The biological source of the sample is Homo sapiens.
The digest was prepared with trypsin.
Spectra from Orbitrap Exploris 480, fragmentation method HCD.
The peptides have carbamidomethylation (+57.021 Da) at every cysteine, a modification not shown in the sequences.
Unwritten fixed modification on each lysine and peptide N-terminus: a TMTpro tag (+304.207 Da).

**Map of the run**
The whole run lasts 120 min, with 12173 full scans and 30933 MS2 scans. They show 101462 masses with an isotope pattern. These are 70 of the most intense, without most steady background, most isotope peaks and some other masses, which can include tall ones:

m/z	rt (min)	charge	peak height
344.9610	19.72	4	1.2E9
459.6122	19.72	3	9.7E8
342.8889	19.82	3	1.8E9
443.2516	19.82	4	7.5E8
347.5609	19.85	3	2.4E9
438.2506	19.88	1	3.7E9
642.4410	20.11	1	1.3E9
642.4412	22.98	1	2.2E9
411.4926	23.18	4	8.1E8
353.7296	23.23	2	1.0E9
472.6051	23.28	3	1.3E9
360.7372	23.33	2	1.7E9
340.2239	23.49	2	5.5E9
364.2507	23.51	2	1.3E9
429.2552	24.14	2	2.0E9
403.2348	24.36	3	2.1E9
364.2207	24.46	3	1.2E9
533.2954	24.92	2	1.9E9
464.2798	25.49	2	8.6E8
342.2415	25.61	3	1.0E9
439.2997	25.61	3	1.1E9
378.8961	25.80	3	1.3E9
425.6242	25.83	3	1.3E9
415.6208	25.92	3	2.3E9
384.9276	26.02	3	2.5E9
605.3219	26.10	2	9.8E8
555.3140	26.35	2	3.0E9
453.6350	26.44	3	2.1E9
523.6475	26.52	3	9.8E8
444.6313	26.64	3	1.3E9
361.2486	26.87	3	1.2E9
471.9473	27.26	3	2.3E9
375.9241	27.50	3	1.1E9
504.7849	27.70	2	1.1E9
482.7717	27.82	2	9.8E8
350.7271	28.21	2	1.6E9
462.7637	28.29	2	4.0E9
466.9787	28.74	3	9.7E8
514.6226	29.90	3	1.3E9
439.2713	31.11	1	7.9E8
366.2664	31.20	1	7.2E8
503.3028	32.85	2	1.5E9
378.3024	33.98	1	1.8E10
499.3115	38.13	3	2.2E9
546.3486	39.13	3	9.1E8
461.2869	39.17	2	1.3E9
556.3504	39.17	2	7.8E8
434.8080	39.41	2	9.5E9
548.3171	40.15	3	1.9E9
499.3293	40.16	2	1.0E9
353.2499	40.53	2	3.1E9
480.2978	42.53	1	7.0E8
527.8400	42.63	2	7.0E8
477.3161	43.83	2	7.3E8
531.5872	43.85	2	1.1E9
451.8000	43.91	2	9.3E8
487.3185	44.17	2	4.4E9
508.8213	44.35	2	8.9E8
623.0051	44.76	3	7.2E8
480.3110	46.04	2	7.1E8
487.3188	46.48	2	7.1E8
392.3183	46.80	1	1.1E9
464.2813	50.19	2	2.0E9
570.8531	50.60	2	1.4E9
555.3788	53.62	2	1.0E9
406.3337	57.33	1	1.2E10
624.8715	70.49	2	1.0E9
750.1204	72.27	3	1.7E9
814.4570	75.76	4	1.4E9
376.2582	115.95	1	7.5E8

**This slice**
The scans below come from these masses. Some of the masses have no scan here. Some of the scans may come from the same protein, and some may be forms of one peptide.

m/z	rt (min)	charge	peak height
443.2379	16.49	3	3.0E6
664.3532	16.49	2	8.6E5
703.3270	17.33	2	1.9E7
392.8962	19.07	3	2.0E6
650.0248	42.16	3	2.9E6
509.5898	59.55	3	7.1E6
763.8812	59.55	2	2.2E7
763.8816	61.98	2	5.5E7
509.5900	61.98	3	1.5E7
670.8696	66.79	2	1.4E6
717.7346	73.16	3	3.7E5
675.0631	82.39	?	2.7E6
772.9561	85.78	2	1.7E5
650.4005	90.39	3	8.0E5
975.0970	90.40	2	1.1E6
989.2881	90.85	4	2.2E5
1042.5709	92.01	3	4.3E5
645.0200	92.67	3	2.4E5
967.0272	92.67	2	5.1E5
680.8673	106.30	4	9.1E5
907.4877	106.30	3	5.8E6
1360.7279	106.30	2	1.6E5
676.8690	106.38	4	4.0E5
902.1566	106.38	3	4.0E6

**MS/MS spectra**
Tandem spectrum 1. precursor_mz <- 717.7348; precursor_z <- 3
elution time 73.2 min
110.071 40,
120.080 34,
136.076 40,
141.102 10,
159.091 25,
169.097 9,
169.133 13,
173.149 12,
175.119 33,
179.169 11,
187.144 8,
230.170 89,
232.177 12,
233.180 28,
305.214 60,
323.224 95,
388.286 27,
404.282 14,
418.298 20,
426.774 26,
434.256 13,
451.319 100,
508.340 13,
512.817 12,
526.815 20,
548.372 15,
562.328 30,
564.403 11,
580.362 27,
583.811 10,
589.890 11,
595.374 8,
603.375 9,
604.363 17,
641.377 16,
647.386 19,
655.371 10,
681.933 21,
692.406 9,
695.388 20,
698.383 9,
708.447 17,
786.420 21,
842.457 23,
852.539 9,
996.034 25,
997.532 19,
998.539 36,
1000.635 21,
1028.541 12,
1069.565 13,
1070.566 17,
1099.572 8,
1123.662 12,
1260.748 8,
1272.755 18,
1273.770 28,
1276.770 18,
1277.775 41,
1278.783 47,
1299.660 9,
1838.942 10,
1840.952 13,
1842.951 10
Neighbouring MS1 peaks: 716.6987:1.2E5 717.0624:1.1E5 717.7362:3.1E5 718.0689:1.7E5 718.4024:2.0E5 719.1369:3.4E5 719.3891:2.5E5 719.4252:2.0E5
Candidate: KDAEAWFN(deam)EK
Match confidence: 99%
Also possible: none in contention
From: Keratin, type I cytoskeletal 10 (KRT10, P13645) (or a close relative), a common contaminant
Peak labels:
110.071 40 [n/a],
120.080 34 [immonium F],
136.076 40 [n/a],
141.102 10 [n/a],
159.091 25 [immonium W],
169.097 9 [n/a],
169.133 13 [n/a],
173.149 12 [n/a],
175.119 33 [n/a],
179.169 11 [n/a],
187.144 8 [n/a],
230.170 89 [n/a],
232.177 12 [n/a],
233.180 28 [n/a],
305.214 60 [intact tag],
323.224 95 [n/a],
388.286 27 [n/a],
404.282 14 [n/a],
418.298 20 [n/a],
426.774 26 [b2(2+)],
434.256 13 [n/a],
451.319 100 [y1],
508.340 13 [n/a],
512.817 12 [n/a],
526.815 20 [b4(2+)],
548.372 15 [n/a],
562.328 30 [b5(2+)],
564.403 11 [n/a],
580.362 27 [y2],
583.811 10 [n/a],
589.890 11 [n/a],
595.374 8 [n/a],
603.375 9 [n/a],
604.363 17 [n/a],
641.377 16 [n/a],
647.386 19 [n/a],
655.371 10 [b6(2+)],
681.933 21 [n/a],
692.406 9 [n/a],
695.388 20 [y3],
698.383 9 [n/a],
708.447 17 [n/a],
786.420 21 [b8(2+)],
842.457 23 [y4],
852.539 9 [b2],
996.034 25 [n/a],
997.532 19 [n/a],
998.539 36 [n/a],
1000.635 21 [n/a],
1028.541 12 [y5],
1069.565 13 [n/a],
1070.566 17 [n/a],
1099.572 8 [y6],
1123.662 12 [b5],
1260.748 8 [n/a],
1272.755 18 [n/a],
1273.770 28 [n/a],
1276.770 18 [n/a],
1277.775 41 [n/a],
1278.783 47 [n/a],
1299.660 9 [y8],
1838.942 10 [n/a],
1840.952 13 [n/a],
1842.951 10 [n/a]

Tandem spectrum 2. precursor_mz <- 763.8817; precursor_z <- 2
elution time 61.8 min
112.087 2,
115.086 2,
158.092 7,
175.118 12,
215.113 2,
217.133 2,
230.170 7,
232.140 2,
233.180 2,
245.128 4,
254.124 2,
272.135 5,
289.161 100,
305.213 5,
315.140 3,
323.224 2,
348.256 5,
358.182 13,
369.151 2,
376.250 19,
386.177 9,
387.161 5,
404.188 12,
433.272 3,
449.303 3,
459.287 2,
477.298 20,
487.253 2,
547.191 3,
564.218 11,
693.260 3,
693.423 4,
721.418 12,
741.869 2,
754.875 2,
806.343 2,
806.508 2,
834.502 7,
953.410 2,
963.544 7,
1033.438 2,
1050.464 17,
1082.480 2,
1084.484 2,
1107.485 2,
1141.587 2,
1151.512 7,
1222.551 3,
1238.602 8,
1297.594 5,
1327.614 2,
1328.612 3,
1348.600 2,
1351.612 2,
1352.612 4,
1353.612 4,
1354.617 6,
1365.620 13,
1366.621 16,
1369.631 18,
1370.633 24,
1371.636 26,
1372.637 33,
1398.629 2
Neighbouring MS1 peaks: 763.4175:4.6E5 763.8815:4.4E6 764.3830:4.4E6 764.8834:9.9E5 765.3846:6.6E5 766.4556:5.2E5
Candidate: ATPFIECN(deam)GGR
Match confidence: 99%
Also possible: none in contention
From: Collagen alpha-2(IV) chain (COL4A2, P08572)
Peak labels:
112.087 2 [immonium R-17],
115.086 2 [n/a],
158.092 7 [y1-17],
175.118 12 [y1],
215.113 2 [y2-17],
217.133 2 [internal-PF-28],
230.170 7 [n/a],
232.140 2 [y2],
233.180 2 [n/a],
245.128 4 [internal-PF],
254.124 2 [n/a],
272.135 5 [y3-17],
289.161 100 [y3],
305.213 5 [intact tag],
315.140 3 [n/a],
323.224 2 [n/a],
348.256 5 [a1],
358.182 13 [n/a],
369.151 2 [n/a],
376.250 19 [b1],
386.177 9 [y4-18],
387.161 5 [y4-17],
404.188 12 [y4],
433.272 3 [n/a],
449.303 3 [a2],
459.287 2 [b2-18],
477.298 20 [b2],
487.253 2 [internal-PFIE],
547.191 3 [y5-17],
564.218 11 [y5],
693.260 3 [y6],
693.423 4 [a4],
721.418 12 [b4],
741.869 2 [n/a],
754.875 2 [precursor-18(2+)],
806.343 2 [y7],
806.508 2 [a5],
834.502 7 [b5],
953.410 2 [y8],
963.544 7 [b6],
1033.438 2 [y9-17],
1050.464 17 [y9],
1082.480 2 [n/a],
1084.484 2 [n/a],
1107.485 2 [n/a],
1141.587 2 [n/a],
1151.512 7 [y10],
1222.551 3 [n/a],
1238.602 8 [b8],
1297.594 5 [n/a],
1327.614 2 [n/a],
1328.612 3 [n/a],
1348.600 2 [n/a],
1351.612 2 [n/a],
1352.612 4 [n/a],
1353.612 4 [n/a],
1354.617 6 [n/a],
1365.620 13 [n/a],
1366.621 16 [n/a],
1369.631 18 [n/a],
1370.633 24 [n/a],
1371.636 26 [n/a],
1372.637 33 [n/a],
1398.629 2 [n/a]

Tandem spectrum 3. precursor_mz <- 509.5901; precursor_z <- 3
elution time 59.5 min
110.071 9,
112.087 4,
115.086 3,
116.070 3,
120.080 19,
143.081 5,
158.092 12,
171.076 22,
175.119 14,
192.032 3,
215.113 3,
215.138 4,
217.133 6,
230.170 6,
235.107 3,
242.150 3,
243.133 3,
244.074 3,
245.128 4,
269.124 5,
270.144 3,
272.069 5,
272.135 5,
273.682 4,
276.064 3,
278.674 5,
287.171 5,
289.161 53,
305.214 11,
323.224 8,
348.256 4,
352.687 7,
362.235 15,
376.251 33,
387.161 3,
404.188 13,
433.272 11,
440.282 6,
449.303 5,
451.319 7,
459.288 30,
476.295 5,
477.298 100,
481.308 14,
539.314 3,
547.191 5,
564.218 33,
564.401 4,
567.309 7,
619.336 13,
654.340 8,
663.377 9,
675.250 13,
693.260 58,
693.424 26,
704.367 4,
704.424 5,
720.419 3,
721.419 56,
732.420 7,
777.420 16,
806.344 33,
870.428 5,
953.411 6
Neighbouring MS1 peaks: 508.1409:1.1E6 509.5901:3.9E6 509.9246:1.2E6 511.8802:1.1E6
Same neutral mass as scan 2, in a different charge state, but 2 min earlier. Shared peaks include that scan's b4, y1, y3, y4, y5, y6, y7 and y8.
Candidate: ATPFIECN(deam)GGR
Match confidence: 99%
Also possible: none in contention
From: Collagen alpha-2(IV) chain (COL4A2, P08572)
Peak labels:
110.071 9 [n/a],
112.087 4 [immonium R-17],
115.086 3 [n/a],
116.070 3 [n/a],
120.080 19 [immonium F],
143.081 5 [n/a],
158.092 12 [y1-17],
171.076 22 [n/a],
175.119 14 [y1],
192.032 3 [n/a],
215.113 3 [y2-17],
215.138 4 [internal-IE-28],
217.133 6 [internal-PF-28],
230.170 6 [n/a],
235.107 3 [n/a],
242.150 3 [n/a],
243.133 3 [internal-IE],
244.074 3 [n/a],
245.128 4 [internal-PF],
269.124 5 [n/a],
270.144 3 [n/a],
272.069 5 [n/a],
272.135 5 [y3-17],
273.682 4 [n/a],
276.064 3 [internal-CN(deam)],
278.674 5 [n/a],
287.171 5 [n/a],
289.161 53 [y3],
305.214 11 [intact tag],
323.224 8 [n/a],
348.256 4 [a1],
352.687 7 [n/a],
362.235 15 [n/a],
376.251 33 [b1],
387.161 3 [y4-17],
404.188 13 [y4],
433.272 11 [n/a],
440.282 6 [n/a],
449.303 5 [a2],
451.319 7 [n/a],
459.288 30 [b2-18],
476.295 5 [n/a],
477.298 100 [b2],
481.308 14 [n/a],
539.314 3 [n/a],
547.191 5 [y5-17],
564.218 33 [y5],
564.401 4 [n/a],
567.309 7 [n/a],
619.336 13 [n/a],
654.340 8 [n/a],
663.377 9 [n/a],
675.250 13 [y6-18],
693.260 58 [y6],
693.424 26 [a4],
704.367 4 [n/a],
704.424 5 [n/a],
720.419 3 [n/a],
721.419 56 [b4],
732.420 7 [n/a],
777.420 16 [n/a],
806.344 33 [y7],
870.428 5 [n/a],
953.411 6 [y8]

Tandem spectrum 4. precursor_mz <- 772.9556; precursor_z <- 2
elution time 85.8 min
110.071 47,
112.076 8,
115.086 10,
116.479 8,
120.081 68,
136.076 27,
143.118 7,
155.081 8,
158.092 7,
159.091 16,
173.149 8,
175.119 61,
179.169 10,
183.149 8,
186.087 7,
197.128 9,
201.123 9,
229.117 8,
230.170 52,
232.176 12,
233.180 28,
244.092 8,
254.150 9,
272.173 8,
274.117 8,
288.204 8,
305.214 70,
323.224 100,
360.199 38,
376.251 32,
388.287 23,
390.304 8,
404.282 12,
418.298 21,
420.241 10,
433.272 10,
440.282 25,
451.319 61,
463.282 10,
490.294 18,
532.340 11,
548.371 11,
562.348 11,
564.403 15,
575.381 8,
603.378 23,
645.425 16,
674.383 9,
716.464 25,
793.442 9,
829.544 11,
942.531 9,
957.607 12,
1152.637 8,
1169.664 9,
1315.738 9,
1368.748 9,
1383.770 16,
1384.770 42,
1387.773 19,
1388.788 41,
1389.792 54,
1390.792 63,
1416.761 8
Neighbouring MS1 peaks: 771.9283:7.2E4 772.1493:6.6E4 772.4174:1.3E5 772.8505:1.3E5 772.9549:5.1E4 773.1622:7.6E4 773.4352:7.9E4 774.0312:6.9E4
Candidate: ANILLQIDNAR
Match confidence: 99%
Also possible: none in contention
From: Keratin, type I cytoskeletal 10 (KRT10, P13645) (or a close relative), a common contaminant
Peak labels:
110.071 47 [n/a],
112.076 8 [n/a],
115.086 10 [n/a],
116.479 8 [n/a],
120.081 68 [n/a],
136.076 27 [n/a],
143.118 7 [n/a],
155.081 8 [n/a],
158.092 7 [y1-17],
159.091 16 [n/a],
173.149 8 [n/a],
175.119 61 [y1],
179.169 10 [n/a],
183.149 8 [n/a],
186.087 7 [n/a],
197.128 9 [n/a],
201.123 9 [n/a],
229.117 8 [n/a],
230.170 52 [n/a],
232.176 12 [n/a],
233.180 28 [n/a],
244.092 8 [n/a],
254.150 9 [n/a],
272.173 8 [n/a],
274.117 8 [n/a],
288.204 8 [n/a],
305.214 70 [intact tag],
323.224 100 [n/a],
360.199 38 [y3],
376.251 32 [b1],
388.287 23 [n/a],
390.304 8 [n/a],
404.282 12 [n/a],
418.298 21 [n/a],
420.241 10 [n/a],
433.272 10 [n/a],
440.282 25 [n/a],
451.319 61 [n/a],
463.282 10 [n/a],
490.294 18 [b2],
532.340 11 [n/a],
548.371 11 [n/a],
562.348 11 [n/a],
564.403 15 [n/a],
575.381 8 [a3],
603.378 23 [b3],
645.425 16 [n/a],
674.383 9 [n/a],
716.464 25 [b4],
793.442 9 [n/a],
829.544 11 [b5],
942.531 9 [y8],
957.607 12 [b6],
1152.637 8 [y10-17],
1169.664 9 [y10],
1315.738 9 [n/a],
1368.748 9 [n/a],
1383.770 16 [n/a],
1384.770 42 [n/a],
1387.773 19 [n/a],
1388.788 41 [n/a],
1389.792 54 [n/a],
1390.792 63 [n/a],
1416.761 8 [n/a]

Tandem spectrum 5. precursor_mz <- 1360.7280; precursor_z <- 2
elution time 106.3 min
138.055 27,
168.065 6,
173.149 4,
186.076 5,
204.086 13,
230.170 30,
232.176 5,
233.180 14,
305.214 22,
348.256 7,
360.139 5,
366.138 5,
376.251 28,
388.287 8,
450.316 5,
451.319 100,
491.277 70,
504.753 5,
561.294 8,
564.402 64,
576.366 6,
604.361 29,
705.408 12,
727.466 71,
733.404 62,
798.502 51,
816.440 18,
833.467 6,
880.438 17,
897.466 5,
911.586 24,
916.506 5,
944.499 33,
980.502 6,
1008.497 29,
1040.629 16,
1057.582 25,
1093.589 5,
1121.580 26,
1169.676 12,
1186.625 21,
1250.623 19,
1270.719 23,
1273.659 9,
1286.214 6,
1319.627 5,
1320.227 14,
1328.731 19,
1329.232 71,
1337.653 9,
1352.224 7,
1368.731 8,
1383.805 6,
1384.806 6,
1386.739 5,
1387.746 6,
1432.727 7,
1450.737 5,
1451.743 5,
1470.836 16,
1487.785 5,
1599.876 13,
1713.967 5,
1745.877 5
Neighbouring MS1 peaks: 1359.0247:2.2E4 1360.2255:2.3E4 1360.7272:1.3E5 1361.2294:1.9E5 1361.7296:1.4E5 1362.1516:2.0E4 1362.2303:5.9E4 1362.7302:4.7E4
Candidate: ADLEM(ox)QIESLTEELAYLK
Match confidence: 99%
Also possible: none in contention
From: Keratin, type I cytoskeletal 10 (KRT10, P13645) (or a close relative), a common contaminant
Peak labels:
138.055 27 [n/a],
168.065 6 [n/a],
173.149 4 [n/a],
186.076 5 [n/a],
204.086 13 [n/a],
230.170 30 [n/a],
232.176 5 [n/a],
233.180 14 [n/a],
305.214 22 [intact tag],
348.256 7 [a1],
360.139 5 [internal-TEE],
366.138 5 [n/a],
376.251 28 [b1],
388.287 8 [n/a],
450.316 5 [n/a],
451.319 100 [y1],
491.277 70 [b2],
504.753 5 [n/a],
561.294 8 [n/a],
564.402 64 [y2],
576.366 6 [a3],
604.361 29 [b3],
705.408 12 [a4],
727.466 71 [y3],
733.404 62 [b4],
798.502 51 [y4],
816.440 18 [b5-64],
833.467 6 [n/a],
880.438 17 [b5],
897.466 5 [n/a],
911.586 24 [y5],
916.506 5 [n/a],
944.499 33 [b6-64],
980.502 6 [a6],
1008.497 29 [b6],
1040.629 16 [y6],
1057.582 25 [b7-64],
1093.589 5 [a7],
1121.580 26 [b7],
1169.676 12 [y7],
1186.625 21 [b8-64],
1250.623 19 [b8],
1270.719 23 [y8],
1273.659 9 [b9-64],
1286.214 6 [n/a],
1319.627 5 [n/a],
1320.227 14 [n/a],
1328.731 19 [precursor-64(2+)],
1329.232 71 [n/a],
1337.653 9 [b9],
1352.224 7 [precursor-17(2+)],
1368.731 8 [n/a],
1383.805 6 [y9],
1384.806 6 [y9 isotope],
1386.739 5 [b10-64],
1387.746 6 [b10-64 isotope],
1432.727 7 [b10-18],
1450.737 5 [b10],
1451.743 5 [b10 isotope],
1470.836 16 [y10],
1487.785 5 [b11-64],
1599.876 13 [y11],
1713.967 5 [n/a],
1745.877 5 [b13-64]

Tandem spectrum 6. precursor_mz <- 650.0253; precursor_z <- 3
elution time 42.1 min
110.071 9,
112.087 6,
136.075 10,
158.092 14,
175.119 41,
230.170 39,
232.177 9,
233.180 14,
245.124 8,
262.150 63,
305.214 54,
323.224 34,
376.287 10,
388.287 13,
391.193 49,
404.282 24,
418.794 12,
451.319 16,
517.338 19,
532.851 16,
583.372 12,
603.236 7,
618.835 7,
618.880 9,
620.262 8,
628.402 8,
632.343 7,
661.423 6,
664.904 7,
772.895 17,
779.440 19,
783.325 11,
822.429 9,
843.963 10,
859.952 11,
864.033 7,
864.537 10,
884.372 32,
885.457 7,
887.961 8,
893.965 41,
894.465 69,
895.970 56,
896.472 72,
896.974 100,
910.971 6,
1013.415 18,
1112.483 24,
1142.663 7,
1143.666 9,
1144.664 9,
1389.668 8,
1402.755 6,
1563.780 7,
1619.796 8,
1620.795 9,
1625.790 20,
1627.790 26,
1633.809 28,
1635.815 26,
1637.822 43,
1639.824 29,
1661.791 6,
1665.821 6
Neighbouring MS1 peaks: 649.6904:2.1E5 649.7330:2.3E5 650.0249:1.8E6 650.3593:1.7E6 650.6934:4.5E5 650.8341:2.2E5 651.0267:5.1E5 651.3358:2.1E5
Candidate: VKVETYNDESR
Match confidence: 99%
Also possible: none in contention
From: Replication protein A 70 kDa DNA-binding subunit (RPA1, P27694)
Peak labels:
110.071 9 [n/a],
112.087 6 [immonium R-17],
136.075 10 [immonium Y],
158.092 14 [y1-17],
175.119 41 [y1],
230.170 39 [n/a],
232.177 9 [n/a],
233.180 14 [n/a],
245.124 8 [y2-17],
262.150 63 [y2],
305.214 54 [intact tag],
323.224 34 [n/a],
376.287 10 [a1],
388.287 13 [n/a],
391.193 49 [y3],
404.282 24 [b1],
418.794 12 [b2(2+)],
451.319 16 [n/a],
517.338 19 [n/a],
532.851 16 [b4(2+)],
583.372 12 [b5(2+)],
603.236 7 [y5-17],
618.835 7 [n/a],
618.880 9 [n/a],
620.262 8 [y5],
628.402 8 [n/a],
632.343 7 [n/a],
661.423 6 [internal-KVE],
664.904 7 [b6(2+)],
772.895 17 [y10(2+)],
779.440 19 [b8(2+)],
783.325 11 [y6],
822.429 9 [n/a],
843.963 10 [b9(2+)],
859.952 11 [n/a],
864.033 7 [n/a],
864.537 10 [n/a],
884.372 32 [y7],
885.457 7 [n/a],
887.961 8 [n/a],
893.965 41 [n/a],
894.465 69 [n/a],
895.970 56 [n/a],
896.472 72 [n/a],
896.974 100 [n/a],
910.971 6 [n/a],
1013.415 18 [y8],
1112.483 24 [y9],
1142.663 7 [n/a],
1143.666 9 [n/a],
1144.664 9 [n/a],
1389.668 8 [n/a],
1402.755 6 [n/a],
1563.780 7 [n/a],
1619.796 8 [n/a],
1620.795 9 [n/a],
1625.790 20 [n/a],
1627.790 26 [n/a],
1633.809 28 [n/a],
1635.815 26 [n/a],
1637.822 43 [n/a],
1639.824 29 [n/a],
1661.791 6 [n/a],
1665.821 6 [n/a]

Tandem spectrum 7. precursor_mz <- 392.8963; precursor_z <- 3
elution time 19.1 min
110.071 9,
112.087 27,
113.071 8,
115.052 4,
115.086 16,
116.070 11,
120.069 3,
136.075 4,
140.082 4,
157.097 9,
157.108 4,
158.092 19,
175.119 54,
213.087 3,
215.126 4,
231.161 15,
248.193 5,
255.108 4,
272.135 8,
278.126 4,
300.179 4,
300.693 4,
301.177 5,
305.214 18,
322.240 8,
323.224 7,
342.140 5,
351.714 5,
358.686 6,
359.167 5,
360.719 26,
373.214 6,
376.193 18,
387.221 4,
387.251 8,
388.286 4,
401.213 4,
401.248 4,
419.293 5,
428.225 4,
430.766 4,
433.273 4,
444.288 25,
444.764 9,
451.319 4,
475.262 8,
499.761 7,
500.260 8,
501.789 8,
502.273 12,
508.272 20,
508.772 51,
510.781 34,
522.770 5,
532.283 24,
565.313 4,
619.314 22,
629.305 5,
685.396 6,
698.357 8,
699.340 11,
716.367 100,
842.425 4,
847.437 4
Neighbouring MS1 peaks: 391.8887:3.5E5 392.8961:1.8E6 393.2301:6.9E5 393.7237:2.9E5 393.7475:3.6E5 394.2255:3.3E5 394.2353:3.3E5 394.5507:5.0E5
Candidate: RPSGVSNR
Match confidence: 99%
Also possible: none in contention
From: Immunoglobulin lambda variable 2-14 (IGLV2-14, P01704) (or a close relative)
Peak labels:
110.071 9 [n/a],
112.087 27 [immonium R-17],
113.071 8 [n/a],
115.052 4 [n/a],
115.086 16 [n/a],
116.070 11 [n/a],
120.069 3 [n/a],
136.075 4 [n/a],
140.082 4 [n/a],
157.097 9 [internal-GV],
157.108 4 [y1-18],
158.092 19 [y1-17],
175.119 54 [y1],
213.087 3 [n/a],
215.126 4 [n/a],
231.161 15 [b1(2+)],
248.193 5 [n/a],
255.108 4 [n/a],
272.135 8 [y2-17],
278.126 4 [n/a],
300.179 4 [n/a],
300.693 4 [n/a],
301.177 5 [n/a],
305.214 18 [intact tag],
322.240 8 [n/a],
323.224 7 [n/a],
342.140 5 [n/a],
351.714 5 [b4(2+)],
358.686 6 [y7(2+)],
359.167 5 [y3-17],
360.719 26 [n/a],
373.214 6 [n/a],
376.193 18 [y3],
387.221 4 [precursor-17(3+)],
387.251 8 [n/a],
388.286 4 [n/a],
401.213 4 [n/a],
401.248 4 [b5(2+)],
419.293 5 [n/a],
428.225 4 [n/a],
430.766 4 [n/a],
433.273 4 [n/a],
444.288 25 [n/a],
444.764 9 [b6(2+)],
451.319 4 [n/a],
475.262 8 [y4],
499.761 7 [n/a],
500.260 8 [n/a],
501.789 8 [b7(2+)],
502.273 12 [n/a],
508.272 20 [n/a],
508.772 51 [n/a],
510.781 34 [n/a],
522.770 5 [n/a],
532.283 24 [y5],
565.313 4 [n/a],
619.314 22 [y6],
629.305 5 [n/a],
685.396 6 [b4-17],
698.357 8 [y7-18],
699.340 11 [y7-17],
716.367 100 [y7],
842.425 4 [n/a],
847.437 4 [n/a]

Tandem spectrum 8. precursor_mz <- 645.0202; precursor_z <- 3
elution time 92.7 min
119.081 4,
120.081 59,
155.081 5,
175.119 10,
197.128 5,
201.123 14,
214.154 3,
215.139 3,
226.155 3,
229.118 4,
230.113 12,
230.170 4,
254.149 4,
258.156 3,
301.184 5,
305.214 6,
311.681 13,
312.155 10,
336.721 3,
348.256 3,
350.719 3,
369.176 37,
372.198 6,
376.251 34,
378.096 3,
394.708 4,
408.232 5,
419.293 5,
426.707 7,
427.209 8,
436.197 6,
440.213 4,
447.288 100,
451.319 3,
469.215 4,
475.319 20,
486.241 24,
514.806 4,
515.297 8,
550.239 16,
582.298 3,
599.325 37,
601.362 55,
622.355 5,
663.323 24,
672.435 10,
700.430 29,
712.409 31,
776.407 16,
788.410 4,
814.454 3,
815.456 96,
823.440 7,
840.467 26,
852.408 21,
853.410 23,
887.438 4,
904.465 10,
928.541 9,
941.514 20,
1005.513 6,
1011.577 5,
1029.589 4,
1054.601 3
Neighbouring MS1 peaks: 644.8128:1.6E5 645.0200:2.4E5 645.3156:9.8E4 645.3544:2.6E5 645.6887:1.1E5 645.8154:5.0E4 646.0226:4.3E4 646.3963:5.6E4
Candidate: AAPGVDLTQLLNNM(ox)R
Match confidence: 99%
Also possible: none in contention
From: Keratin, type I cytoskeletal 10 (KRT10, P13645) (or a close relative), a common contaminant
Peak labels:
119.081 4 [n/a],
120.081 59 [n/a],
155.081 5 [internal-PG],
175.119 10 [y1],
197.128 5 [internal-LT-18],
201.123 14 [internal-DL-28],
214.154 3 [n/a],
215.139 3 [internal-LT],
226.155 3 [n/a],
229.118 4 [internal-DL],
230.113 12 [internal-TQ],
230.170 4 [n/a],
254.149 4 [internal-PGV],
258.156 3 [y2-64],
301.184 5 [n/a],
305.214 6 [intact tag],
311.681 13 [n/a],
312.155 10 [n/a],
336.721 3 [n/a],
348.256 3 [a1],
350.719 3 [n/a],
369.176 37 [internal-PGVD],
372.198 6 [y3-64],
376.251 34 [b1],
378.096 3 [n/a],
394.708 4 [n/a],
408.232 5 [n/a],
419.293 5 [a2],
426.707 7 [n/a],
427.209 8 [n/a],
436.197 6 [y3],
440.213 4 [n/a],
447.288 100 [b2],
451.319 3 [n/a],
469.215 4 [n/a],
475.319 20 [n/a],
486.241 24 [y4-64],
514.806 4 [n/a],
515.297 8 [n/a],
550.239 16 [y4],
582.298 3 [n/a],
599.325 37 [y5-64],
601.362 55 [b4],
622.355 5 [n/a],
663.323 24 [y5],
672.435 10 [a5],
700.430 29 [b5],
712.409 31 [y6-64],
776.407 16 [y6],
788.410 4 [n/a],
814.454 3 [n/a],
815.456 96 [b6],
823.440 7 [n/a],
840.467 26 [y7-64],
852.408 21 [n/a],
853.410 23 [n/a],
887.438 4 [y7-17],
904.465 10 [y7],
928.541 9 [b7],
941.514 20 [y8-64],
1005.513 6 [y8],
1011.577 5 [b8-18],
1029.589 4 [b8],
1054.601 3 [y9-64]

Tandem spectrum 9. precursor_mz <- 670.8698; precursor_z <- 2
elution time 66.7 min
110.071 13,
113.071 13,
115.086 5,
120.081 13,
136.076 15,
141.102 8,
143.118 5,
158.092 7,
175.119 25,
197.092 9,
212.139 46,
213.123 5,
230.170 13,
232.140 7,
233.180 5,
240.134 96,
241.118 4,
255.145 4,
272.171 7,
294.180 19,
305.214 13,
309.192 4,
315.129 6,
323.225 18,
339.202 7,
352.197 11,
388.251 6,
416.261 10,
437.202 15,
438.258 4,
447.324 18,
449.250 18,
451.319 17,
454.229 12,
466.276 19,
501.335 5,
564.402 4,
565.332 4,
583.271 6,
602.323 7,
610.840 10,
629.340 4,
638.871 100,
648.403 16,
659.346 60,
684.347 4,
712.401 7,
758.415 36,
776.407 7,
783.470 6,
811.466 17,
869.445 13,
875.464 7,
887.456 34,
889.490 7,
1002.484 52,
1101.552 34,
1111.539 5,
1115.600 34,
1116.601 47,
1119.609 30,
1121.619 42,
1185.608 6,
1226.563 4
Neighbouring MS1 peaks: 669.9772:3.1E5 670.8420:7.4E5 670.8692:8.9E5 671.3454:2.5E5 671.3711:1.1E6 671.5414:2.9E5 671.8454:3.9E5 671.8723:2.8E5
Candidate: M(ox)IFYPPPR
Match confidence: 90%
Also possible: none in contention
From: L-amino-acid oxidase (IL4I1, Q96RQ9)
Peak labels:
110.071 13 [n/a],
113.071 13 [n/a],
115.086 5 [n/a],
120.081 13 [immonium F],
136.076 15 [immonium Y],
141.102 8 [n/a],
143.118 5 [n/a],
158.092 7 [y1-17],
175.119 25 [y1],
197.092 9 [n/a],
212.139 46 [n/a],
213.123 5 [n/a],
230.170 13 [n/a],
232.140 7 [n/a],
233.180 5 [n/a],
240.134 96 [n/a],
241.118 4 [n/a],
255.145 4 [y2-17],
272.171 7 [y2],
294.180 19 [n/a],
305.214 13 [intact tag],
309.192 4 [n/a],
315.129 6 [n/a],
323.225 18 [n/a],
339.202 7 [n/a],
352.197 11 [y3-17],
388.251 6 [n/a],
416.261 10 [n/a],
437.202 15 [n/a],
438.258 4 [n/a],
447.324 18 [n/a],
449.250 18 [y4-17],
451.319 17 [n/a],
454.229 12 [n/a],
466.276 19 [y4],
501.335 5 [b2-64],
564.402 4 [n/a],
565.332 4 [b2],
583.271 6 [n/a],
602.323 7 [n/a],
610.840 10 [n/a],
629.340 4 [y5],
638.871 100 [precursor-64(2+)],
648.403 16 [b3-64],
659.346 60 [n/a],
684.347 4 [n/a],
712.401 7 [b3],
758.415 36 [n/a],
776.407 7 [y6],
783.470 6 [n/a],
811.466 17 [b4-64],
869.445 13 [n/a],
875.464 7 [b4],
887.456 34 [n/a],
889.490 7 [y7],
1002.484 52 [n/a],
1101.552 34 [n/a],
1111.539 5 [n/a],
1115.600 34 [n/a],
1116.601 47 [n/a],
1119.609 30 [n/a],
1121.619 42 [n/a],
1185.608 6 [n/a],
1226.563 4 [n/a]

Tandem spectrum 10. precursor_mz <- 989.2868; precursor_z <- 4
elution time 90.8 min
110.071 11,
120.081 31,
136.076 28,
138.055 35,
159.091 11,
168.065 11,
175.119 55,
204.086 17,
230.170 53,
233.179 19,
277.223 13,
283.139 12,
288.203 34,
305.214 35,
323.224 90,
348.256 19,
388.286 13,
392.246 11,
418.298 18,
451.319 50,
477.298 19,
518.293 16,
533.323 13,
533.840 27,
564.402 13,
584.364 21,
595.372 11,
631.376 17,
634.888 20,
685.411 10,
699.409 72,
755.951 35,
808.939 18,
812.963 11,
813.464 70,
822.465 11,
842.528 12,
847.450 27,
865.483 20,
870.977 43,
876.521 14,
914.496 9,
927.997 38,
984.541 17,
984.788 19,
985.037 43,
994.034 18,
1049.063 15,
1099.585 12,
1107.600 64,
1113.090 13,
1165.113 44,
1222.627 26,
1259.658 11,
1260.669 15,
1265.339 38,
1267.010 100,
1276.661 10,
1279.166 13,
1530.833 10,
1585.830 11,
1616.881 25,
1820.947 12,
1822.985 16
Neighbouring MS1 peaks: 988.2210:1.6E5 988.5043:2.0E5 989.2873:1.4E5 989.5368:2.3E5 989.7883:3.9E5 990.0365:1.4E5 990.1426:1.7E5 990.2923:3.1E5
Candidate: SKELTTEIDN(deam)NIEQISSYKSEITELR
Match confidence: 98%
Also possible: none in contention
From: Keratin, type I cytoskeletal 10 (KRT10, P13645) (or a close relative), a common contaminant
Peak labels:
110.071 11 [n/a],
120.081 31 [n/a],
136.076 28 [immonium Y],
138.055 35 [n/a],
159.091 11 [n/a],
168.065 11 [n/a],
175.119 55 [y1],
204.086 17 [n/a],
230.170 53 [n/a],
233.179 19 [n/a],
277.223 13 [n/a],
283.139 12 [n/a],
288.203 34 [y2],
305.214 35 [intact tag],
323.224 90 [n/a],
348.256 19 [n/a],
388.286 13 [n/a],
392.246 11 [b1],
418.298 18 [n/a],
451.319 50 [n/a],
477.298 19 [b3(2+)],
518.293 16 [y4],
533.323 13 [n/a],
533.840 27 [b4(2+)],
564.402 13 [n/a],
584.364 21 [b5(2+)],
595.372 11 [n/a],
631.376 17 [y5],
634.888 20 [b6(2+)],
685.411 10 [n/a],
699.409 72 [b7(2+)],
755.951 35 [b8(2+)],
808.939 18 [y11(2+)],
812.963 11 [n/a],
813.464 70 [b9(2+)],
822.465 11 [n/a],
842.528 12 [n/a],
847.450 27 [y7],
865.483 20 [y12(2+)],
870.977 43 [b10(2+)],
876.521 14 [n/a],
914.496 9 [n/a],
927.997 38 [b11(2+)],
984.541 17 [b12(2+)],
984.788 19 [precursor-18(4+)],
985.037 43 [precursor-17(4+)],
994.034 18 [y14(2+)],
1049.063 15 [b13(2+)],
1099.585 12 [n/a],
1107.600 64 [y16(2+)],
1113.090 13 [b14(2+)],
1165.113 44 [y17(2+)],
1222.627 26 [y18(2+)],
1259.658 11 [n/a],
1260.669 15 [b25(3+)],
1265.339 38 [n/a],
1267.010 100 [n/a],
1276.661 10 [n/a],
1279.166 13 [y19(2+)],
1530.833 10 [n/a],
1585.830 11 [n/a],
1616.881 25 [y11],
1820.947 12 [n/a],
1822.985 16 [n/a]

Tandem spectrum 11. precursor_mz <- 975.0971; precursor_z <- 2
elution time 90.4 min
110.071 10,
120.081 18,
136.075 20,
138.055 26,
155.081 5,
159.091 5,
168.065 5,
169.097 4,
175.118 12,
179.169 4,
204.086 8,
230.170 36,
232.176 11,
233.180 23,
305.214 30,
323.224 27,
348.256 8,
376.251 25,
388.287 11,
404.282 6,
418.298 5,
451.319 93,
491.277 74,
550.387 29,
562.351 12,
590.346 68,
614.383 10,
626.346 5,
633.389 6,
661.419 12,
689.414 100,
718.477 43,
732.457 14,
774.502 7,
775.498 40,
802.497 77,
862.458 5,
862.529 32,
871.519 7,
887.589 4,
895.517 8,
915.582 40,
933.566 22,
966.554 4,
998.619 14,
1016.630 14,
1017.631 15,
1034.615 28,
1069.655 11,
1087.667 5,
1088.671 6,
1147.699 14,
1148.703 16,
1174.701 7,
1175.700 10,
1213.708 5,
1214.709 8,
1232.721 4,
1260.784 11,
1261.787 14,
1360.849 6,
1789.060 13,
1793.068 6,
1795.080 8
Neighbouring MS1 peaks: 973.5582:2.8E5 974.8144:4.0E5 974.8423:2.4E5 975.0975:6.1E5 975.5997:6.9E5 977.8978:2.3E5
Candidate: ADVVLLTASGPAVK
Match confidence: 99%
Also possible: none in contention
From: L-amino-acid oxidase (IL4I1, Q96RQ9)
Peak labels:
110.071 10 [n/a],
120.081 18 [n/a],
136.075 20 [n/a],
138.055 26 [n/a],
155.081 5 [internal-GP],
159.091 5 [n/a],
168.065 5 [n/a],
169.097 4 [internal-PA],
175.118 12 [n/a],
179.169 4 [n/a],
204.086 8 [n/a],
230.170 36 [n/a],
232.176 11 [n/a],
233.180 23 [n/a],
305.214 30 [intact tag],
323.224 27 [n/a],
348.256 8 [a1],
376.251 25 [b1],
388.287 11 [n/a],
404.282 6 [n/a],
418.298 5 [n/a],
451.319 93 [y1],
491.277 74 [b2],
550.387 29 [y2],
562.351 12 [a3],
590.346 68 [b3],
614.383 10 [n/a],
626.346 5 [n/a],
633.389 6 [n/a],
661.419 12 [a4],
689.414 100 [b4],
718.477 43 [y4],
732.457 14 [n/a],
774.502 7 [a5],
775.498 40 [y5],
802.497 77 [b5],
862.458 5 [n/a],
862.529 32 [y6],
871.519 7 [n/a],
887.589 4 [a6],
895.517 8 [n/a],
915.582 40 [b6],
933.566 22 [y7],
966.554 4 [n/a],
998.619 14 [b7-18],
1016.630 14 [b7],
1017.631 15 [b7 isotope],
1034.615 28 [y8],
1069.655 11 [b8-18],
1087.667 5 [b8],
1088.671 6 [b8 isotope],
1147.699 14 [y9],
1148.703 16 [y9 isotope],
1174.701 7 [b9],
1175.700 10 [b9 isotope],
1213.708 5 [b10-18],
1214.709 8 [n/a],
1232.721 4 [n/a],
1260.784 11 [y10],
1261.787 14 [y10 isotope],
1360.849 6 [n/a],
1789.060 13 [n/a],
1793.068 6 [n/a],
1795.080 8 [n/a]

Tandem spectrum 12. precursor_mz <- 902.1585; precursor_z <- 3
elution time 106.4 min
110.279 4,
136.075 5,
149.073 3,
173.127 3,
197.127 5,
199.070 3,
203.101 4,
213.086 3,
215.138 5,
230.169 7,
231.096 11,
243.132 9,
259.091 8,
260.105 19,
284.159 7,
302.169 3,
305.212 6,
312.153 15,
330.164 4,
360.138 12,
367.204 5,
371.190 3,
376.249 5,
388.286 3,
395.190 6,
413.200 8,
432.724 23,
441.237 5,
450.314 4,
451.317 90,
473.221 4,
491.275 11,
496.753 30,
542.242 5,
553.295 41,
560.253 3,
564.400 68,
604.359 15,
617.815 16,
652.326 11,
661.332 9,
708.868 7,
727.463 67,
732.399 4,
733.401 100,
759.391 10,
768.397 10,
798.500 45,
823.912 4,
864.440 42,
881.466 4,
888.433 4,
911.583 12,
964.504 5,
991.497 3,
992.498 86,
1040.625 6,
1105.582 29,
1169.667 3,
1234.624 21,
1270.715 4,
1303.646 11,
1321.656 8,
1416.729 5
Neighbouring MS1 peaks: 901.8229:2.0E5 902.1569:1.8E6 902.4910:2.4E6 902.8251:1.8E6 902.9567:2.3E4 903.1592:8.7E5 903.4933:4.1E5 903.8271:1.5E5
Relative to scan 5, this peptide measures about 15.99 Da lighter. Recurring here: that scan's y1, y2, y3, y4, y5, y6, y7 and y8. Shifted by that mass: scan 5's b5 to 864.440, b6 to 992.498, b7 to 1105.582, b8 to 1234.624, b9 to 1321.656.
Candidate: ADLEMQIESLTEELAYLK
Match confidence: 99%
Also possible: none in contention
From: Keratin, type I cytoskeletal 10 (KRT10, P13645) (or a close relative), a common contaminant
Peak labels:
110.279 4 [n/a],
136.075 5 [immonium Y],
149.073 3 [n/a],
173.127 3 [n/a],
197.127 5 [internal-LT-18],
199.070 3 [n/a],
203.101 4 [internal-TE-28],
213.086 3 [internal-TE-18],
215.138 5 [internal-LT],
230.169 7 [n/a],
231.096 11 [internal-TE],
243.132 9 [internal-LE],
259.091 8 [internal-EE],
260.105 19 [internal-MQ],
284.159 7 [internal-SLT-18],
302.169 3 [internal-SLT],
305.212 6 [intact tag],
312.153 15 [internal-IES-18],
330.164 4 [internal-IES],
360.138 12 [internal-TEE],
367.204 5 [n/a],
371.190 3 [internal-QIE],
376.249 5 [b1],
388.286 3 [n/a],
395.190 6 [n/a],
413.200 8 [n/a],
432.724 23 [n/a],
441.237 5 [n/a],
450.314 4 [n/a],
451.317 90 [y1],
473.221 4 [internal-LTEE],
491.275 11 [b2],
496.753 30 [n/a],
542.242 5 [n/a],
553.295 41 [n/a],
560.253 3 [n/a],
564.400 68 [y2],
604.359 15 [b3],
617.815 16 [n/a],
652.326 11 [n/a],
661.332 9 [n/a],
708.868 7 [n/a],
727.463 67 [y3],
732.399 4 [n/a],
733.401 100 [b4],
759.391 10 [n/a],
768.397 10 [n/a],
798.500 45 [y4],
823.912 4 [n/a],
864.440 42 [b5],
881.466 4 [n/a],
888.433 4 [n/a],
911.583 12 [y5],
964.504 5 [a6],
991.497 3 [n/a],
992.498 86 [b6],
1040.625 6 [y6],
1105.582 29 [b7],
1169.667 3 [y7],
1234.624 21 [b8],
1270.715 4 [y8],
1303.646 11 [b9-18],
1321.656 8 [b9],
1416.729 5 [b10-18]

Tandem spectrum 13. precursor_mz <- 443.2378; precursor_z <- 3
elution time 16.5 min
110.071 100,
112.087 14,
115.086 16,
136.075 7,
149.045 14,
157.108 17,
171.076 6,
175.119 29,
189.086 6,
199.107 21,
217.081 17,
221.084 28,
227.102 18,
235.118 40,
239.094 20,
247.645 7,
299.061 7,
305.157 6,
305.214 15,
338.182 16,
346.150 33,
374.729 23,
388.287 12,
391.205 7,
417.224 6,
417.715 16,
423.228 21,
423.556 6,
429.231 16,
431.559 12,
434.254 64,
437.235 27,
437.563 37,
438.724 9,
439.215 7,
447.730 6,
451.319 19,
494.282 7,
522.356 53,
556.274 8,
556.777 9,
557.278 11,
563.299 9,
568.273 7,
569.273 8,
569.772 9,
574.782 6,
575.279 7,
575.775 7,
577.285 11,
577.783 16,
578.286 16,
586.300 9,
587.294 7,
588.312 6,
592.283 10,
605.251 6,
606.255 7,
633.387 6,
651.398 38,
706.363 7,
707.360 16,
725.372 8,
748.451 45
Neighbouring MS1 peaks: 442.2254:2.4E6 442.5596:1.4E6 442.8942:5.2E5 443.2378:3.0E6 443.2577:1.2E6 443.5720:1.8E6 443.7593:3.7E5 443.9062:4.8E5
Candidate: EERDRYR
Match confidence: 99%
Also possible: none in contention
From: Collagen alpha-2(IV) chain (COL4A2, P08572)
Peak labels:
110.071 100 [n/a],
112.087 14 [immonium R-17],
115.086 16 [n/a],
136.075 7 [immonium Y],
149.045 14 [n/a],
157.108 17 [y1-18],
171.076 6 [n/a],
175.119 29 [y1],
189.086 6 [n/a],
199.107 21 [n/a],
217.081 17 [n/a],
221.084 28 [n/a],
227.102 18 [n/a],
235.118 40 [n/a],
239.094 20 [n/a],
247.645 7 [y3(2+)],
299.061 7 [n/a],
305.157 6 [y4(2+)],
305.214 15 [intact tag],
338.182 16 [y2],
346.150 33 [n/a],
374.729 23 [n/a],
388.287 12 [n/a],
391.205 7 [n/a],
417.224 6 [n/a],
417.715 16 [b4(2+)],
423.228 21 [n/a],
423.556 6 [n/a],
429.231 16 [n/a],
431.559 12 [n/a],
434.254 64 [b1],
437.235 27 [precursor-18(3+)],
437.563 37 [precursor-17(3+)],
438.724 9 [y6-18(2+)],
439.215 7 [y6-17(2+)],
447.730 6 [y6(2+)],
451.319 19 [n/a],
494.282 7 [y3],
522.356 53 [n/a],
556.274 8 [n/a],
556.777 9 [n/a],
557.278 11 [internal-ERDR],
563.299 9 [b2],
568.273 7 [n/a],
569.273 8 [n/a],
569.772 9 [n/a],
574.782 6 [n/a],
575.279 7 [n/a],
575.775 7 [n/a],
577.285 11 [n/a],
577.783 16 [n/a],
578.286 16 [n/a],
586.300 9 [n/a],
587.294 7 [n/a],
588.312 6 [n/a],
592.283 10 [y4-17],
605.251 6 [n/a],
606.255 7 [n/a],
633.387 6 [n/a],
651.398 38 [n/a],
706.363 7 [n/a],
707.360 16 [n/a],
725.372 8 [n/a],
748.451 45 [n/a]

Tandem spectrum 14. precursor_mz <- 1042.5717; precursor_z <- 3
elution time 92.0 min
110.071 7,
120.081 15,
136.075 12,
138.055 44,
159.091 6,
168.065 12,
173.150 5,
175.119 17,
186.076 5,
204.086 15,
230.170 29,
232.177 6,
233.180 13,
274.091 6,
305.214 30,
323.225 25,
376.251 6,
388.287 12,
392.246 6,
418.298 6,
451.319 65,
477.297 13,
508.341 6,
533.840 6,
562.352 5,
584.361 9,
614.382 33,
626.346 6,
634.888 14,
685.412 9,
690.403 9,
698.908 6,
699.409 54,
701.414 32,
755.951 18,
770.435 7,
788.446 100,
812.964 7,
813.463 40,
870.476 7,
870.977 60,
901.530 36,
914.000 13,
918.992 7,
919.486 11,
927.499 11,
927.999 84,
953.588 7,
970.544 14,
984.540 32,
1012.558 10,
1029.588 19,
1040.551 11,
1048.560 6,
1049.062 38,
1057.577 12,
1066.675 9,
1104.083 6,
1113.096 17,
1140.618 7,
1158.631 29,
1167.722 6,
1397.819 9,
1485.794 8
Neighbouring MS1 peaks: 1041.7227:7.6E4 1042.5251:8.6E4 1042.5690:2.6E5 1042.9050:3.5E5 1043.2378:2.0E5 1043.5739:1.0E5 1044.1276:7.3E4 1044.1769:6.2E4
Compared with scan 10, this peptide measures about 828.42 Da lighter. Recurring here: scan 10's b7(2+), b8(2+), b9(2+), b10(2+), b11(2+), b12(2+), b13(2+) and b14(2+). Shifted by that mass: scan 10's y11 to 788.446 (y4 here).
Candidate: SKELTTEIDN(deam)NIEQISSYK
Match confidence: 85%
Also possible: SKELTTEIDNN(deam)IEQISSYK (15%)
From: Keratin, type I cytoskeletal 10 (KRT10, P13645) (or a close relative), a common contaminant
Peak labels, taking the likeliest candidate:
110.071 7 [n/a],
120.081 15 [n/a],
136.075 12 [immonium Y],
138.055 44 [n/a],
159.091 6 [n/a],
168.065 12 [n/a],
173.150 5 [n/a],
175.119 17 [n/a],
186.076 5 [n/a],
204.086 15 [n/a],
230.170 29 [n/a],
232.177 6 [n/a],
233.180 13 [n/a],
274.091 6 [n/a],
305.214 30 [intact tag],
323.225 25 [n/a],
376.251 6 [n/a],
388.287 12 [n/a],
392.246 6 [b1],
418.298 6 [n/a],
451.319 65 [y1],
477.297 13 [b3(2+)],
508.341 6 [n/a],
533.840 6 [b4(2+)],
562.352 5 [internal-KE],
584.361 9 [b5(2+)],
614.382 33 [y2],
626.346 6 [n/a],
634.888 14 [b6(2+)],
685.412 9 [n/a],
690.403 9 [b7-18(2+)],
698.908 6 [n/a],
699.409 54 [b7(2+)],
701.414 32 [y3],
755.951 18 [b8(2+)],
770.435 7 [y4-18],
788.446 100 [y4],
812.964 7 [n/a],
813.463 40 [b9(2+)],
870.476 7 [n/a],
870.977 60 [b10(2+)],
901.530 36 [y5],
914.000 13 [n/a],
918.992 7 [b11-18(2+)],
919.486 11 [b11-17(2+)],
927.499 11 [n/a],
927.999 84 [b11(2+)],
953.588 7 [b3],
970.544 14 [n/a],
984.540 32 [b12(2+)],
1012.558 10 [y6-17],
1029.588 19 [y6],
1040.551 11 [b13-17(2+)],
1048.560 6 [n/a],
1049.062 38 [b13(2+)],
1057.577 12 [n/a],
1066.675 9 [b4],
1104.083 6 [b14-18(2+)],
1113.096 17 [b14(2+)],
1140.618 7 [y7-18],
1158.631 29 [y7],
1167.722 6 [b5],
1397.819 9 [b7],
1485.794 8 [n/a]

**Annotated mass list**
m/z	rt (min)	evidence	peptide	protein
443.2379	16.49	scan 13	EERDRYR	COL4A2
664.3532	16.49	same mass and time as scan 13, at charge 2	EERDRYR	COL4A2
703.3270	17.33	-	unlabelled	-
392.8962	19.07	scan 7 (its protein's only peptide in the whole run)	RPSGVSNR	IGLV2-14 (or a close relative) (rests on one peptide)
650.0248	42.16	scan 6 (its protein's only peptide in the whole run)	VKVETYNDESR	RPA1 (rests on one peptide)
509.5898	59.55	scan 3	ATPFIECN(deam)GGR	COL4A2
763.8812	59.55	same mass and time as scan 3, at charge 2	ATPFIECN(deam)GGR	COL4A2
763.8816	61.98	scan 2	ATPFIECN(deam)GGR	COL4A2
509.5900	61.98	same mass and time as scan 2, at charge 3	ATPFIECN(deam)GGR	COL4A2
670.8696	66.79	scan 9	M(ox)IFYPPPR	IL4I1
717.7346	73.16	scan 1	KDAEAWFN(deam)EK	KRT10 (or a close relative), a contaminant
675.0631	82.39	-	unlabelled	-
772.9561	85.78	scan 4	ANILLQIDNAR	KRT10 (or a close relative), a contaminant
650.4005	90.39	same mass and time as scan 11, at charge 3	ADVVLLTASGPAVK	IL4I1
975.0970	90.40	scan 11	ADVVLLTASGPAVK	IL4I1
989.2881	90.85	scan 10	SKELTTEIDN(deam)NIEQISSYKSEITELR	KRT10 (or a close relative), a contaminant
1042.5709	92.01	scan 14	SKELTTEIDN(deam)NIEQISSYK (site uncertain)	KRT10 (or a close relative), a contaminant
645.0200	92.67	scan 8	AAPGVDLTQLLNNM(ox)R	KRT10 (or a close relative), a contaminant
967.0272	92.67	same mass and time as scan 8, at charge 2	AAPGVDLTQLLNNM(ox)R	KRT10 (or a close relative), a contaminant
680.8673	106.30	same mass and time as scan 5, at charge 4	ADLEM(ox)QIESLTEELAYLK	KRT10 (or a close relative), a contaminant
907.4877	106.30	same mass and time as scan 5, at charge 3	ADLEM(ox)QIESLTEELAYLK	KRT10 (or a close relative), a contaminant
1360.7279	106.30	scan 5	ADLEM(ox)QIESLTEELAYLK	KRT10 (or a close relative), a contaminant
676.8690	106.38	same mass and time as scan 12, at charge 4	ADLEMQIESLTEELAYLK	KRT10 (or a close relative), a contaminant
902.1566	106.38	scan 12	ADLEMQIESLTEELAYLK	KRT10 (or a close relative), a contaminant

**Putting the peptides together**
- Scans 1, 4, 5, 8, 10, 12 and 14: 6 peptides of Keratin, type I cytoskeletal 10 (KRT10, P13645), a common contaminant. These scans cover residues 218-228, 267-284, 308-322 and 334-369 of its 584 residues. 2 of the peptides could also come from a close relative.
- Scans 2, 3 and 13: 2 peptides of Collagen alpha-2(IV) chain (COL4A2, P08572). These scans cover residues 177-183 and 1652-1662 of its 1712 residues.
- Scans 9 and 11: 2 peptides of L-amino-acid oxidase (IL4I1, Q96RQ9). These scans cover residues 315-328 and 382-389 of its 567 residues.